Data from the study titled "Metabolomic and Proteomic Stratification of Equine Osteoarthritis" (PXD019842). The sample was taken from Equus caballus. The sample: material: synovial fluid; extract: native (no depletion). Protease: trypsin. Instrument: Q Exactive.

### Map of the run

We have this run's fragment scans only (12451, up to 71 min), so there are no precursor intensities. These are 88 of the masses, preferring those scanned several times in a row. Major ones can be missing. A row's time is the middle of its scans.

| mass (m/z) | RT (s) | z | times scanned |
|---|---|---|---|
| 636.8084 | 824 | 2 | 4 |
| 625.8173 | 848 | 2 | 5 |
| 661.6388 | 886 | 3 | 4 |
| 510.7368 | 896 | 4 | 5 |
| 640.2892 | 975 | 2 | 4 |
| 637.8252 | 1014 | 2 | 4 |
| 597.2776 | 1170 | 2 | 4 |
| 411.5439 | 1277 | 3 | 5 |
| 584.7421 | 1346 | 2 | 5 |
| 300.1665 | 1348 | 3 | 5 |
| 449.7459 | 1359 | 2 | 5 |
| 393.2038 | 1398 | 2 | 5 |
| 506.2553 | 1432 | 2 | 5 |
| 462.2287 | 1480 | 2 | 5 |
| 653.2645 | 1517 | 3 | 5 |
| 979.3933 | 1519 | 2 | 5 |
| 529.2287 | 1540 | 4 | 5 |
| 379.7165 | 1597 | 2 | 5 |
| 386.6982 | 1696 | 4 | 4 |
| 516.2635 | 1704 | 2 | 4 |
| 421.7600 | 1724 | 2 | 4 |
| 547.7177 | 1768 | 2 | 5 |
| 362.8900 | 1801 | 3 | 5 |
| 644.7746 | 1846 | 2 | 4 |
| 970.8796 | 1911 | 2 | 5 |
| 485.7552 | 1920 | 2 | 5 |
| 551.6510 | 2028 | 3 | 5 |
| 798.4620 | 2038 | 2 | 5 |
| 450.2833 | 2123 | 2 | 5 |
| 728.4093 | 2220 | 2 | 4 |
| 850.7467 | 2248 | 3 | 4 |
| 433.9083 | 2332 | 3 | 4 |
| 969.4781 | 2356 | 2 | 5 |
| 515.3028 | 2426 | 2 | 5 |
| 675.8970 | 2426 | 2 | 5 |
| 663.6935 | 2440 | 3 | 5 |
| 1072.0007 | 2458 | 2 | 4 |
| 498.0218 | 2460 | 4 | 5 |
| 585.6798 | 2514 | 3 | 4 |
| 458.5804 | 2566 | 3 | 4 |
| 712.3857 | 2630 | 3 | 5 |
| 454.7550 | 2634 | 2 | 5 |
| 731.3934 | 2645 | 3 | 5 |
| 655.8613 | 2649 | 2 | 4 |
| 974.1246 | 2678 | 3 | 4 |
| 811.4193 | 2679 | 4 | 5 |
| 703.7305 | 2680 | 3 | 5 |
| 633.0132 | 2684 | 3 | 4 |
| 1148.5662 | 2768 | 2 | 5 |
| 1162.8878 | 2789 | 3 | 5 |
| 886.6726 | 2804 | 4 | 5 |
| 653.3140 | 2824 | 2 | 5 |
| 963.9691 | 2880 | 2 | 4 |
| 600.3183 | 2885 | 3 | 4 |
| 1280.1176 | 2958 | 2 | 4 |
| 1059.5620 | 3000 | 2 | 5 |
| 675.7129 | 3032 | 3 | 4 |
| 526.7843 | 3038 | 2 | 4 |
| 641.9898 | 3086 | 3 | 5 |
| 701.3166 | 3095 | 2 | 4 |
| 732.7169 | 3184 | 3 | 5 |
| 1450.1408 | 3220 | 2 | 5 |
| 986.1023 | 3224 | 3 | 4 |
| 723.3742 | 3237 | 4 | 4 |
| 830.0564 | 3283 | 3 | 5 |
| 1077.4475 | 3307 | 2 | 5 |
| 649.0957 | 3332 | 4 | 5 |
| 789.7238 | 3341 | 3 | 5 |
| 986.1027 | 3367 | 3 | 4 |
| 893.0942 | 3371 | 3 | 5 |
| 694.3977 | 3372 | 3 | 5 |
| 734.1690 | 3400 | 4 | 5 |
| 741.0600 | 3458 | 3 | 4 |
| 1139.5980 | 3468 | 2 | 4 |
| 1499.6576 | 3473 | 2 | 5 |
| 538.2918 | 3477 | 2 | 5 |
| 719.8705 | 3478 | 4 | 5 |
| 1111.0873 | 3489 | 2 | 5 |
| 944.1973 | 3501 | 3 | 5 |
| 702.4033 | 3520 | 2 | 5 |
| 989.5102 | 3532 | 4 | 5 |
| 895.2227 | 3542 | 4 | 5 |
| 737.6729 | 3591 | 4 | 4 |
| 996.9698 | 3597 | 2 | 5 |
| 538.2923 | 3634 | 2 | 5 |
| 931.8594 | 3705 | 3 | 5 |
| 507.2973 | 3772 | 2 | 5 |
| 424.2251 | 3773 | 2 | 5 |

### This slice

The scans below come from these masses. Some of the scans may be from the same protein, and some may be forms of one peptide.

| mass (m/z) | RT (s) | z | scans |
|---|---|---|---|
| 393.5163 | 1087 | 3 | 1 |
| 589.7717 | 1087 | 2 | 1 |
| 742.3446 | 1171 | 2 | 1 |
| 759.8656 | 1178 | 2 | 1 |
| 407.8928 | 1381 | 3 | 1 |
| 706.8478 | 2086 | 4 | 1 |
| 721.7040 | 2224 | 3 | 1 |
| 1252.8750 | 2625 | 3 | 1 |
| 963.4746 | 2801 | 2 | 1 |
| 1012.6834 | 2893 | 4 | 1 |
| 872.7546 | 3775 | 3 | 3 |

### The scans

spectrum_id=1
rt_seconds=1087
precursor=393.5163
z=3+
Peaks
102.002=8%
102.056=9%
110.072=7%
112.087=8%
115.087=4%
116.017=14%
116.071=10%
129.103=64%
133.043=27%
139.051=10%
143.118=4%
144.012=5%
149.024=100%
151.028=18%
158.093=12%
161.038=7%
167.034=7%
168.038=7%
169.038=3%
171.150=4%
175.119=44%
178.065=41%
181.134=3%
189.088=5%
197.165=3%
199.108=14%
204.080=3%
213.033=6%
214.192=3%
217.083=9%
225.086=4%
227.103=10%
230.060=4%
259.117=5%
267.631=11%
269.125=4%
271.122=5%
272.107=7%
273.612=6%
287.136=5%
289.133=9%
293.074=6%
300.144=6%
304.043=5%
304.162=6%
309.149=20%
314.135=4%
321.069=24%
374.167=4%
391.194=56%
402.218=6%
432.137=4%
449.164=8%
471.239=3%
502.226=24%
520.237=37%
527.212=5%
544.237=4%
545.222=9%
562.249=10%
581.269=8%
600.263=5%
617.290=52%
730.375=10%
ID: C[Carbamidomethyl]C[Carbamidomethyl]KLPESER (prob. 99%)
From: Albumin (ALB, P35747)
Fragment ions: immonium E at 102.056 | immonium R-17 at 112.087 | a(1) at 133.043 | y(1)-17 at 158.093 | y(1) at 175.119 | int. ES-28 at 189.088 | int. PE-28 at 199.108 | int. ES at 217.083 | b(3)^2 at 225.086 | int. PE at 227.103 | y(2)-17 at 287.136 | int. C[Carbamidomethyl]K at 289.133 | a(2) at 293.074 | y(5)-18^2 at 300.144 | y(2) at 304.162 | y(5)^2 at 309.149 | int. PES at 314.135 | b(2) at 321.069 | y(3)-17 at 374.167 | y(3) at 391.194 | int. C[Carbamidomethyl]KL at 402.218 | b(3)-17 at 432.137 | b(3) at 449.164 | y(4)-18 at 502.226 | y(4) at 520.237 | b(4)-18 at 544.237 | b(4)-17 at 545.222 | b(4) at 562.249 | y(5)-17 at 600.263 | y(5) at 617.290 | y(6) at 730.375

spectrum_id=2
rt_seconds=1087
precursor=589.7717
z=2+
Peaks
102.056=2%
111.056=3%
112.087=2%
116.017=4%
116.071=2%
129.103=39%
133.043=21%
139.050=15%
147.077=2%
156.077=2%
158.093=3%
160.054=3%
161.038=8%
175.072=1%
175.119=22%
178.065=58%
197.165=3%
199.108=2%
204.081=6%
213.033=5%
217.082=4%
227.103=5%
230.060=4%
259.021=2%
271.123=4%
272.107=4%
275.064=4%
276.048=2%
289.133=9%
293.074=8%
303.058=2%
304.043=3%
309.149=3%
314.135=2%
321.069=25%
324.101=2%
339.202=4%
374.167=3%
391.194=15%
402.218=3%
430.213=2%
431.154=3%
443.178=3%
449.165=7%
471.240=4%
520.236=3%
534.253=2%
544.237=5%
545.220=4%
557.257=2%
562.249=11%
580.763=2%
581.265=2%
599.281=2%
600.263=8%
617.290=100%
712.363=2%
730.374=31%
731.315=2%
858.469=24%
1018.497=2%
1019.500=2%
The same neutral mass as scan 1, at another charge and at about the same time. Shared peaks include scan 1's b(3), b(4), y(1), y(3), y(4), y(5), y(5)^2 and y(6).
ID: C[Carbamidomethyl]C[Carbamidomethyl]KLPESER (prob. 99%)
From: Albumin (ALB, P35747)
Fragment ions: immonium E at 102.056 | immonium R-17 at 112.087 | a(1) at 133.043 | y(1)-17 at 158.093 | y(1) at 175.119 | int. PE-28 at 199.108 | int. ES at 217.082 | int. PE at 227.103 | int. C[Carbamidomethyl]K at 289.133 | a(2) at 293.074 | b(2)-18 at 303.058 | y(5)^2 at 309.149 | int. PES at 314.135 | b(2) at 321.069 | y(3)-17 at 374.167 | y(3) at 391.194 | int. C[Carbamidomethyl]KL at 402.218 | b(3)-18 at 431.154 | int. PESE at 443.178 | b(3) at 449.165 | y(4) at 520.236 | a(4) at 534.253 | b(4)-18 at 544.237 | b(4)-17 at 545.220 | b(4) at 562.249 | precursor-18^2 at 580.763 | precursor-18^2 13C at 581.265 | y(5)-18 at 599.281 | y(5)-17 at 600.263 | y(5) at 617.290 | y(6)-18 at 712.363 | y(6) at 730.374 | y(7) at 858.469 | y(8) at 1018.497 | y(8) 13C at 1019.500

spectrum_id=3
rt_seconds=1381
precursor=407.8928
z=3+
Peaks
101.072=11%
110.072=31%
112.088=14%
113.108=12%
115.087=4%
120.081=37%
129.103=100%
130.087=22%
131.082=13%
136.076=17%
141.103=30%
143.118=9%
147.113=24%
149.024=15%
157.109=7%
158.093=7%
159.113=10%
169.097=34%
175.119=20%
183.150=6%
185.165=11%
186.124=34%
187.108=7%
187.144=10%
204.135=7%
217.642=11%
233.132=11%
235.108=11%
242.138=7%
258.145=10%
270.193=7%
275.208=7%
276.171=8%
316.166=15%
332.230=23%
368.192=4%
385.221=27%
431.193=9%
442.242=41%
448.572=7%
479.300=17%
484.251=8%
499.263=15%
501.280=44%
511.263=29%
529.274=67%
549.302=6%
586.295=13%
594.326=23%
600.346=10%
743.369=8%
ID: RLDGSVDFK[Carbamidomethyl]K (prob. 70%)
From: Fibrinogen gamma chain (FGG, F6W2Y1), if the peptide is right
Fragment ions: immonium R-17 at 112.088 | immonium F at 120.081 | y(1)-18 at 129.103 | y(1)-17 at 130.087 | y(1) at 147.113 | b(2) at 270.193 | y(2) at 332.230 | b(3)-17 at 368.192 | b(3) at 385.221 | b(4) at 442.242 | y(3) at 479.300 | a(5) at 501.280 | b(5)-18 at 511.263 | b(5) at 529.274 | y(4) at 594.326 | b(7) at 743.369

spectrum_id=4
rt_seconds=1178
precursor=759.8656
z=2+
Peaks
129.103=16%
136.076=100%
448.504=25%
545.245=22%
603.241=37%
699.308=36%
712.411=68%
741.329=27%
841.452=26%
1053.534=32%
ID: TSYNPDEPPK[Carbamidomethyl]TGR (prob. 35%)
From: Fibrinogen gamma chain (FGG, F6W2Y1), if the peptide is right
Fragment ions: immonium Y at 136.076 | b(5)-18 at 545.245 | y(6) at 712.411 | y(7) at 841.452 | y(9) at 1053.534

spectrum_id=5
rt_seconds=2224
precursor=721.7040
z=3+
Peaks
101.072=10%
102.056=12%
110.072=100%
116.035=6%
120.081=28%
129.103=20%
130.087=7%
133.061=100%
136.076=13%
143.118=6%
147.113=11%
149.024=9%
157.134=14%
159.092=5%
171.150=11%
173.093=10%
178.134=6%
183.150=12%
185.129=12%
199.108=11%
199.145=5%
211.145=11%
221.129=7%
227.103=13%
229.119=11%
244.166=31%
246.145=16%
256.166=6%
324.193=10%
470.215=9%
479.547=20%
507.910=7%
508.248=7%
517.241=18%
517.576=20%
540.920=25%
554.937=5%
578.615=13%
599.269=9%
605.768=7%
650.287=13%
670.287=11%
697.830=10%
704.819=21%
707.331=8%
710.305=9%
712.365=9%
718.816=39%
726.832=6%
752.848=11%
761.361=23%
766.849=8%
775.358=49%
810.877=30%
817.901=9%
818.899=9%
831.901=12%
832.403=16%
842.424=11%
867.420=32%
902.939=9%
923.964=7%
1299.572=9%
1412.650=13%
ID: LPESERLPC[Carbamidomethyl]SENHLALALN (prob. 99%)
From: Albumin (ALB, P35747)
Fragment ions: immonium E at 102.056 | immonium H at 110.072 | y(1)-17 at 116.035 | y(1) at 133.061 | a(2) at 183.150 | b(2) at 211.145 | y(2)-17 at 229.119 | y(2) at 246.145 | int. ALA at 256.166 | b(12)-18^2 at 697.830 | b(6) at 712.365 | b(13)-17^2 at 766.849 | b(13)^2 at 775.358 | b(14)^2 at 831.901 | b(14)^2 13C at 832.403 | b(15)^2 at 867.420 | b(16)^2 at 923.964 | b(12) at 1412.650

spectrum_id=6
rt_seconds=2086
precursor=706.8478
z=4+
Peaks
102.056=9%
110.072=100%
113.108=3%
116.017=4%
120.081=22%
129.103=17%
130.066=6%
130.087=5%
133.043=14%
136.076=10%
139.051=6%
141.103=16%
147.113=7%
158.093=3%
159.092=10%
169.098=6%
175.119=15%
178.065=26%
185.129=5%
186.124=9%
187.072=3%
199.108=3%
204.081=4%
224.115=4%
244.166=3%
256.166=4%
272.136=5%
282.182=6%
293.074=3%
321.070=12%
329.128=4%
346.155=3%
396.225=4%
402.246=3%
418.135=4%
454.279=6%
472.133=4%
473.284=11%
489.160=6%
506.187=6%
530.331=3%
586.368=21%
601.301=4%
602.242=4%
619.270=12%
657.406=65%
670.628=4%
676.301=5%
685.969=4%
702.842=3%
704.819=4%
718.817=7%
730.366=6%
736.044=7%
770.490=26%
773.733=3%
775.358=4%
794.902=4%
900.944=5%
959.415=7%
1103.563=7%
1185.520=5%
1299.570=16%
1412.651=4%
ID: C[Carbamidomethyl]C[Carbamidomethyl]K[Carbamidomethyl]LPESERLPC[Carbamidomethyl]SENHLALALNR (prob. 30%); alternatively [Carbamidomethyl]-C[Carbamidomethyl]C[Carbamidomethyl]KLPESERLPC[Carbamidomethyl]SENHLALALNR (prob. 10%)
From: Albumin (ALB, P35747), if the peptide is right
Fragment ions (first sequence): immonium E at 102.056 | immonium H at 110.072 | a(1) at 133.043 | y(1)-17 at 158.093 | y(1) at 175.119 | int. LA at 185.129 | int. ALA at 256.166 | y(2)-17 at 272.136 | a(2) at 293.074 | b(2) at 321.070 | int. C[Carbamidomethyl]K[Carbamidomethyl] at 346.155 | y(3) at 402.246 | y(8)^2 at 454.279 | y(4) at 473.284 | b(3)-17 at 489.160 | b(3) at 506.187 | y(5) at 586.368 | b(4)-17 at 602.242 | b(4) at 619.270 | y(6) at 657.406 | y(19)^3 at 736.044 | y(7) at 770.490 | y(20)^3 at 773.733 | b(15)^2 at 959.415 | y(19)^2 at 1103.563

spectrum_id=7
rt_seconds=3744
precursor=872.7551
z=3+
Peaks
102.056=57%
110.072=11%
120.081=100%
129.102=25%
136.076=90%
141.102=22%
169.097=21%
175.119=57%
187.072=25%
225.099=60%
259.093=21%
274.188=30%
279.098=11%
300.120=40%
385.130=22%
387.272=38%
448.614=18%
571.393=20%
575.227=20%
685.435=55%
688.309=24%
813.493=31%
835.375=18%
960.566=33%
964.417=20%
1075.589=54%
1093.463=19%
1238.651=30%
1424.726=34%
ID: [Carbamidomethyl]-KNC[Carbamidomethyl]DLFEEVGEYDFQNALIVR (prob. 60%); alternatively KNC[Carbamidomethyl]D[Carbamidomethyl]LFEEVGEYDFQNALIVR (prob. 10%)
From: Albumin (ALB, P35747), if the peptide is right
Fragment ions (first sequence): immonium E at 102.056 | immonium F at 120.081 | immonium Y at 136.076 | y(1) at 175.119 | int. GE at 187.072 | int. EE at 259.093 | y(2) at 274.188 | int. YD at 279.098 | y(3) at 387.272 | y(5) at 571.393 | b(4) at 575.227 | y(6) at 685.435 | b(5) at 688.309 | y(7) at 813.493 | b(6) at 835.375 | y(8) at 960.566 | b(7) at 964.417 | y(9) at 1075.589 | b(8) at 1093.463 | y(10) at 1238.651 | y(12) at 1424.726

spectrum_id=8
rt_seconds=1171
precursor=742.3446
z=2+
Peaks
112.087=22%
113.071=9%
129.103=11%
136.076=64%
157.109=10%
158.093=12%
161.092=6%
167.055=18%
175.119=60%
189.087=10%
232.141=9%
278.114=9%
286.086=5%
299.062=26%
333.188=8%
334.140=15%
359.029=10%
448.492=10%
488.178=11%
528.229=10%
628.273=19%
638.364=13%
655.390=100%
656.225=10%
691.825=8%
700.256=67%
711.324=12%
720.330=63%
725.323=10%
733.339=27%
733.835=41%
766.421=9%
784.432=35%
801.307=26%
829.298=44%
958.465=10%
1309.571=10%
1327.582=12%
ID: TSYNPDEPPKTGR, carrying a sodium ion in place of a proton (+21.982 Da) at an undetermined site (prob. 90%)
From: Fibrinogen gamma chain (FGG, F6W2Y1)
Fragment ions: immonium R-17 at 112.087 | immonium Y at 136.076 | y(1)-18 at 157.109 | y(1)-17 at 158.093 | a(2) at 161.092 | y(1) at 175.119 | b(2) at 189.087 | y(2) at 232.141 | int. YN at 278.114 | y(3) at 333.188 | b(3)-18 at 334.140 | y(6)-17 at 638.364 | y(6) at 655.390 | y(12)^2 at 691.825 | b(6) at 700.256 | precursor-18^2 at 733.339 | precursor-17^2 at 733.835 | y(7)-18 at 766.421 | y(7) at 784.432 | a(7) at 801.307 | b(7) at 829.298 | b(12) at 1309.571

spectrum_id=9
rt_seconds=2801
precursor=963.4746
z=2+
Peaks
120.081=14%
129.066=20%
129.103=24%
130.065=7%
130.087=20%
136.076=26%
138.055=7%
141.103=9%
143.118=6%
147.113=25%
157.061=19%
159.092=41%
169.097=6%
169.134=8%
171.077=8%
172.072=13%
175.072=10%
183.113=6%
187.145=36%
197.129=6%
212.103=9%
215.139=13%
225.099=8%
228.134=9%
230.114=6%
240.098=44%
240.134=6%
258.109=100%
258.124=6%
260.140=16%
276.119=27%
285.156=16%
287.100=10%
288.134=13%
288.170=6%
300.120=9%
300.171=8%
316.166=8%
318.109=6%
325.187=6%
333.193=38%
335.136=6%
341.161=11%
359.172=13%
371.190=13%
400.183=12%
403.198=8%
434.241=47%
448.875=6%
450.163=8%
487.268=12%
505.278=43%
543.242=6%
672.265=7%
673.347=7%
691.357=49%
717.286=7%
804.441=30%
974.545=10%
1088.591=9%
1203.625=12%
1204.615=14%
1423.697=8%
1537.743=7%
ID: SSTLNGYDNGIIWATWK (prob. 99%)
From: Fibrinogen gamma chain (FGG, F6W2Y1)
Fragment ions: y(1)-18 at 129.103 | y(1)-17 at 130.087 | immonium Y at 136.076 | y(1) at 147.113 | b(2)-18 at 157.061 | immonium W at 159.092 | int. NG at 172.072 | b(2) at 175.072 | int. TL-28 at 187.145 | int. TL-18 at 197.129 | int. TL at 215.139 | int. LN at 228.134 | b(3)-18 at 258.109 | int. WA at 258.124 | int. TW-28 at 260.140 | b(3) at 276.119 | int. LNG at 285.156 | int. DNG at 287.100 | int. TW at 288.134 | int. IW at 300.171 | y(2)-17 at 316.166 | y(2) at 333.193 | int. NGY at 335.136 | int. WAT-18 at 341.161 | int. WAT at 359.172 | b(4)-18 at 371.190 | int. DNGI at 400.183 | y(3) at 434.241 | int. NGYD at 450.163 | y(4)-18 at 487.268 | y(4) at 505.278 | b(6)-17 at 543.242 | y(5)-18 at 673.347 | y(5) at 691.357 | y(6) at 804.441 | y(8) at 974.545 | y(9) at 1088.591 | y(10) at 1203.625 | y(12) at 1423.697 | y(13) at 1537.743

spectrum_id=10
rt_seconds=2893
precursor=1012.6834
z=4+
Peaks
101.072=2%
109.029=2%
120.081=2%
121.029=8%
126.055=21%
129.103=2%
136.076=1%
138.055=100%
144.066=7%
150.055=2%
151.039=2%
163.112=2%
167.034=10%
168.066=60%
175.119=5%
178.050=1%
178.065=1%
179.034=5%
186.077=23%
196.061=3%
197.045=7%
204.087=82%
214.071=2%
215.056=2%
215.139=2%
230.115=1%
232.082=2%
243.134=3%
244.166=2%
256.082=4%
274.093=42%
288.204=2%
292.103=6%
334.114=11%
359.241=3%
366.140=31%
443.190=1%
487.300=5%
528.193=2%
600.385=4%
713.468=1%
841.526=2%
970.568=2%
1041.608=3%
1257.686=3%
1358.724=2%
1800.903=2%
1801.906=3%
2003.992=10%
ID: AEN[Glycan:HexNAc5Hex4NeuAc2]QTSEAEQLIQAIR with an M+1 precursor (prob. 90%)
From: Fibrinogen gamma chain (FGG, F6W2Y1)
Fragment ions: immonium Q at 101.072 | HexNAc fragment at 138.055 | HexNAc fragment at 144.066 | HexNAc-2H2O at 168.066 | y(1) at 175.119 | HexNAc-H2O at 186.077 | HexNAc at 204.087 | int. QT at 230.115 | NeuAc-H2O at 274.093 | y(2) at 288.204 | NeuAc at 292.103 | y(3) at 359.241 | HexHexNAc at 366.140 | b(4) at 443.190 | y(4) at 487.300 | Hex2HexNAc at 528.193 | y(5) at 600.385 | y(6) at 713.468 | y(7) at 841.526 | y(8) at 970.568 | y(9) at 1041.608 | y(11) at 1257.686 | y(12) at 1358.724 | Y0 at 1800.903 | Y0 13C at 1801.906 | Y1 at 2003.992

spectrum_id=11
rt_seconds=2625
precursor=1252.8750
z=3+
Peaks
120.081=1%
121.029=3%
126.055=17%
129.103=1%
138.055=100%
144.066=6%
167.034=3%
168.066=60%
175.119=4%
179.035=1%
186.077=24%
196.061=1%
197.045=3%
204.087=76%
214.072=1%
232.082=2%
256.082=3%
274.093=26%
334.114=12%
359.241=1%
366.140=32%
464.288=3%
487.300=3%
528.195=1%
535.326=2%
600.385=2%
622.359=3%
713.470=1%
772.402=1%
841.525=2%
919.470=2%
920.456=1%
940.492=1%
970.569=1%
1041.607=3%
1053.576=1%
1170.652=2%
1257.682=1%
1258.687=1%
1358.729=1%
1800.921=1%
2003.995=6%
ID: AENQTSEAEQLIQAIR carrying about 1956 Da of N-glycan of unsettled composition (prob. 90%)
From: Fibrinogen gamma chain (FGG, F6W2Y1)
Fragment ions: HexNAc fragment at 138.055 | HexNAc fragment at 144.066 | HexNAc-2H2O at 168.066 | y(1) at 175.119 | HexNAc-H2O at 186.077 | HexNAc at 204.087 | y(3) at 359.241 | HexHexNAc at 366.140 | y(4) at 487.300 | Hex2HexNAc at 528.195 | y(5) at 600.385 | y(6) at 713.470 | y(7) at 841.525 | y(8) at 970.569 | y(9) at 1041.607 | y(10) at 1170.652 | y(11) at 1257.682 | y(11) 13C at 1258.687 | y(12) at 1358.729 | Y0 at 1800.921 | Y1 at 2003.995

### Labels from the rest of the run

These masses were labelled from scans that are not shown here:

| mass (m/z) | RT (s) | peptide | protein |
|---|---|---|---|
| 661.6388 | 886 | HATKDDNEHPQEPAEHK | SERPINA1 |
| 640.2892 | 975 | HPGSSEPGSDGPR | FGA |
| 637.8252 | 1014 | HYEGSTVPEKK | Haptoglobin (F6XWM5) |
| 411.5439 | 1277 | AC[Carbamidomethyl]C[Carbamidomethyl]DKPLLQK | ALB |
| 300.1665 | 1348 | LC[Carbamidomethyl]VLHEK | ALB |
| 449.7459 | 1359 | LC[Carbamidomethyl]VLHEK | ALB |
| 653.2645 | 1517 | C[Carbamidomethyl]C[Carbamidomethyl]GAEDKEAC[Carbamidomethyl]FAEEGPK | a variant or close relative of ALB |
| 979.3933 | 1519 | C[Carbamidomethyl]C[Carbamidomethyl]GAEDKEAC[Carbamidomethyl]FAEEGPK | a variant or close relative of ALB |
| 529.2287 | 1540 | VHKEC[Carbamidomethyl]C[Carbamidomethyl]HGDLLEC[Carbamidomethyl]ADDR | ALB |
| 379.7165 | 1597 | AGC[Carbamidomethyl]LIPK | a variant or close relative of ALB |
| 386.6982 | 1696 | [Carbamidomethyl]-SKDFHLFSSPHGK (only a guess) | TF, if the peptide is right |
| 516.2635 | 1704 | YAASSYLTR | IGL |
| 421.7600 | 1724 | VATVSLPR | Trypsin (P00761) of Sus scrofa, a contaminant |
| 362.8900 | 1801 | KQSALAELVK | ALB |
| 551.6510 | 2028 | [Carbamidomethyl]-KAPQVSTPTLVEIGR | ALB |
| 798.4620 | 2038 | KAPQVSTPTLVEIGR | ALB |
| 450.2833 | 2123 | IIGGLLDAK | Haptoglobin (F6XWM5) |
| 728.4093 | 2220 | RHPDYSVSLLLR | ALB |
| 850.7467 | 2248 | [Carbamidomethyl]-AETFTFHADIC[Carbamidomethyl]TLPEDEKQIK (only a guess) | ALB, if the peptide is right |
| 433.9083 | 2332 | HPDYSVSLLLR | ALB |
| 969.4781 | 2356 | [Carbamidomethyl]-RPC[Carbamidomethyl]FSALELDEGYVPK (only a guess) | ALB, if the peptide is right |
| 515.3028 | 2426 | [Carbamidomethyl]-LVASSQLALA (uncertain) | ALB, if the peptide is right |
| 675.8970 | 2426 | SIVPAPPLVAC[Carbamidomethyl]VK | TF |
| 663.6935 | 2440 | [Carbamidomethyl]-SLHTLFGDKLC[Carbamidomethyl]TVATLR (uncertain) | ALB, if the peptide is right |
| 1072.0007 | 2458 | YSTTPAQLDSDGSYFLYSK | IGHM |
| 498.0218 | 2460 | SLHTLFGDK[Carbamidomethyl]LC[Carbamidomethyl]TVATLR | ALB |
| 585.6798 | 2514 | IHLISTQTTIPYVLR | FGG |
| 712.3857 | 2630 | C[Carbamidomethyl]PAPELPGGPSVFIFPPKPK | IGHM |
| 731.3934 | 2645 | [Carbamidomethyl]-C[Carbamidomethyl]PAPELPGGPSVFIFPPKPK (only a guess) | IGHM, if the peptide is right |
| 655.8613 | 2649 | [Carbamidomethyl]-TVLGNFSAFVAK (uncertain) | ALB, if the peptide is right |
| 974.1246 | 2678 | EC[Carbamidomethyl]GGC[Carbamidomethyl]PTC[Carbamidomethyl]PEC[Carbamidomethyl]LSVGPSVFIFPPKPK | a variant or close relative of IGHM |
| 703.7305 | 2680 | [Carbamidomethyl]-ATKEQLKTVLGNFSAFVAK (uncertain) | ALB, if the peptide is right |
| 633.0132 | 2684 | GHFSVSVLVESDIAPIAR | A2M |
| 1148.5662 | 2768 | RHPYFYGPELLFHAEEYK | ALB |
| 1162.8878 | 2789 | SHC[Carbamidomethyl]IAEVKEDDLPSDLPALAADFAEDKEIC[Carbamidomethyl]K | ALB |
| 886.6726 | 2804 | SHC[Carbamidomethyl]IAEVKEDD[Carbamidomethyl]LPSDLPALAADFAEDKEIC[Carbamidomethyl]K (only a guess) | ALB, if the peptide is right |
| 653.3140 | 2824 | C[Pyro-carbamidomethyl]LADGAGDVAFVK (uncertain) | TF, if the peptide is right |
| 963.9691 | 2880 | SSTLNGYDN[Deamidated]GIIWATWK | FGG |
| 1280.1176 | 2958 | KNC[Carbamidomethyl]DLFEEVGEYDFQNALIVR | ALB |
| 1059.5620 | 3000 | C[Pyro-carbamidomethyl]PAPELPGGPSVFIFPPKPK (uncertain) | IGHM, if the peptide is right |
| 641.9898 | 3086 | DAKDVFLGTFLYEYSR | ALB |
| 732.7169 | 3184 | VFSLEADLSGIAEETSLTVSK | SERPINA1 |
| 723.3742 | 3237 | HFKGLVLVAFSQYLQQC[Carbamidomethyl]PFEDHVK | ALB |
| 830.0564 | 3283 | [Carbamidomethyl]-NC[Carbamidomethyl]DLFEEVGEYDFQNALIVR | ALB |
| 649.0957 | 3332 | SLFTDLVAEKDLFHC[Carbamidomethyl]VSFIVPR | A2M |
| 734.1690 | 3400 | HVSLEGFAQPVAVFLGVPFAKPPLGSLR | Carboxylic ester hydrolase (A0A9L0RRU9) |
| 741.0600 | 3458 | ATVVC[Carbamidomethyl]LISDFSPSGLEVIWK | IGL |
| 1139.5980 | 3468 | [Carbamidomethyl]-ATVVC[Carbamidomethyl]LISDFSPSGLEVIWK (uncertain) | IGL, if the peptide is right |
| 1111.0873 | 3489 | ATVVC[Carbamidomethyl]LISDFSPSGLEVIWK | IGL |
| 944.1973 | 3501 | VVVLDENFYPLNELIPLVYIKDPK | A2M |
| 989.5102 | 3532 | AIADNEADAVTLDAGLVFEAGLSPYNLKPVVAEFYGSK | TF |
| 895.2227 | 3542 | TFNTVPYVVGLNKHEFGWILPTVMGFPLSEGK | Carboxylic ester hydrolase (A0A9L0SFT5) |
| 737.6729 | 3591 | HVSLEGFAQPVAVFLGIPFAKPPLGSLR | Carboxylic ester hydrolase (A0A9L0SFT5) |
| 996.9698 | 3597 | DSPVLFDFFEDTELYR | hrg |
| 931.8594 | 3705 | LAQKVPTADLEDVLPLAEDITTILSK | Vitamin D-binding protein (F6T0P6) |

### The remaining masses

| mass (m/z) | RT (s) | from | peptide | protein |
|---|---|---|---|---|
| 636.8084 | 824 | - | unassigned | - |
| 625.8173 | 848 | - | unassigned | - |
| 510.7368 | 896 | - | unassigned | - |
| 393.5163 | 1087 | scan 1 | C[Carbamidomethyl]C[Carbamidomethyl]KLPESER | ALB |
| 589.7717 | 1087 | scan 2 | C[Carbamidomethyl]C[Carbamidomethyl]KLPESER | ALB |
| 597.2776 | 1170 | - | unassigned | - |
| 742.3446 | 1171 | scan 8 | TSYNPDEPPKTGR + a sodium ion in place of a proton (+21.982 Da) (site open) | FGG |
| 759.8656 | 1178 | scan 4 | TSYNPDEPPK[Carbamidomethyl]TGR (only a guess) | FGG, if the peptide is right |
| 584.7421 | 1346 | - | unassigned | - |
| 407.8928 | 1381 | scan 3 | RLDGSVDFK[Carbamidomethyl]K (uncertain) | FGG, if the peptide is right |
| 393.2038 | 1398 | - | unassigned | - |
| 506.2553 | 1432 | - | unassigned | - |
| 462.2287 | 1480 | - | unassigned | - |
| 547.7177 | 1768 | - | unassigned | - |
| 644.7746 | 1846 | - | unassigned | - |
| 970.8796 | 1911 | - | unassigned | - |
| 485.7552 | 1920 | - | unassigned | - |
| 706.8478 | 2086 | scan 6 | C[Carbamidomethyl]C[Carbamidomethyl]K[Carbamidomethyl]LPESERLPC[Carbamidomethyl]SENHLALALNR (only a guess) | ALB, if the peptide is right |
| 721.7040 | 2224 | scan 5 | LPESERLPC[Carbamidomethyl]SENHLALALN | ALB |
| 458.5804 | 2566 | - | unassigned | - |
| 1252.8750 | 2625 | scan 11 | AENQTSEAEQLIQAIR plus an N-glycan near 1956 Da; its composition is open | FGG |
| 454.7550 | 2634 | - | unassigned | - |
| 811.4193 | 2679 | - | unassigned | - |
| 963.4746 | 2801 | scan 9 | SSTLNGYDNGIIWATWK | FGG |
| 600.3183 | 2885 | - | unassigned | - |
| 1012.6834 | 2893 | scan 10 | AEN[Glycan:HexNAc5Hex4NeuAc2]QTSEAEQLIQAIR with an M+1 precursor | FGG |
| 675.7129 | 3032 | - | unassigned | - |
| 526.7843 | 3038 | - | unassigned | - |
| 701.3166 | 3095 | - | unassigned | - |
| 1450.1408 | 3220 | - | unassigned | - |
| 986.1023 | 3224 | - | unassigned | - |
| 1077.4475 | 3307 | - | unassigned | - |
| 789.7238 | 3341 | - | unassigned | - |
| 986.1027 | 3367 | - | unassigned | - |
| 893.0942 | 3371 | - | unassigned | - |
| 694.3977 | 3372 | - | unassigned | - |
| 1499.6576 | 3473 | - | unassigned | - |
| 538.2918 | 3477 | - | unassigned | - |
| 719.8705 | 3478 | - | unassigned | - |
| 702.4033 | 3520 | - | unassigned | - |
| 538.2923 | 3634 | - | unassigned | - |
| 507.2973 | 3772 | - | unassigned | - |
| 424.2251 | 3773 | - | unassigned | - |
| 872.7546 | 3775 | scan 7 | [Carbamidomethyl]-KNC[Carbamidomethyl]DLFEEVGEYDFQNALIVR (uncertain) | ALB, if the peptide is right |

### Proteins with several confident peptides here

- Scans 1, 2 and 5: 2 peptides of Albumin (ALB, P35747). These scans cover residues 460-481 of its 607 residues. Scans 6 and 7 may belong here too.
- Scans 8, 9, 10 and 11: 3 peptides of Fibrinogen gamma chain (FGG, F6W2Y1). These scans cover residues 76-104 and 390-406 of its 444 residues. Scans 3 and 4 may belong here too.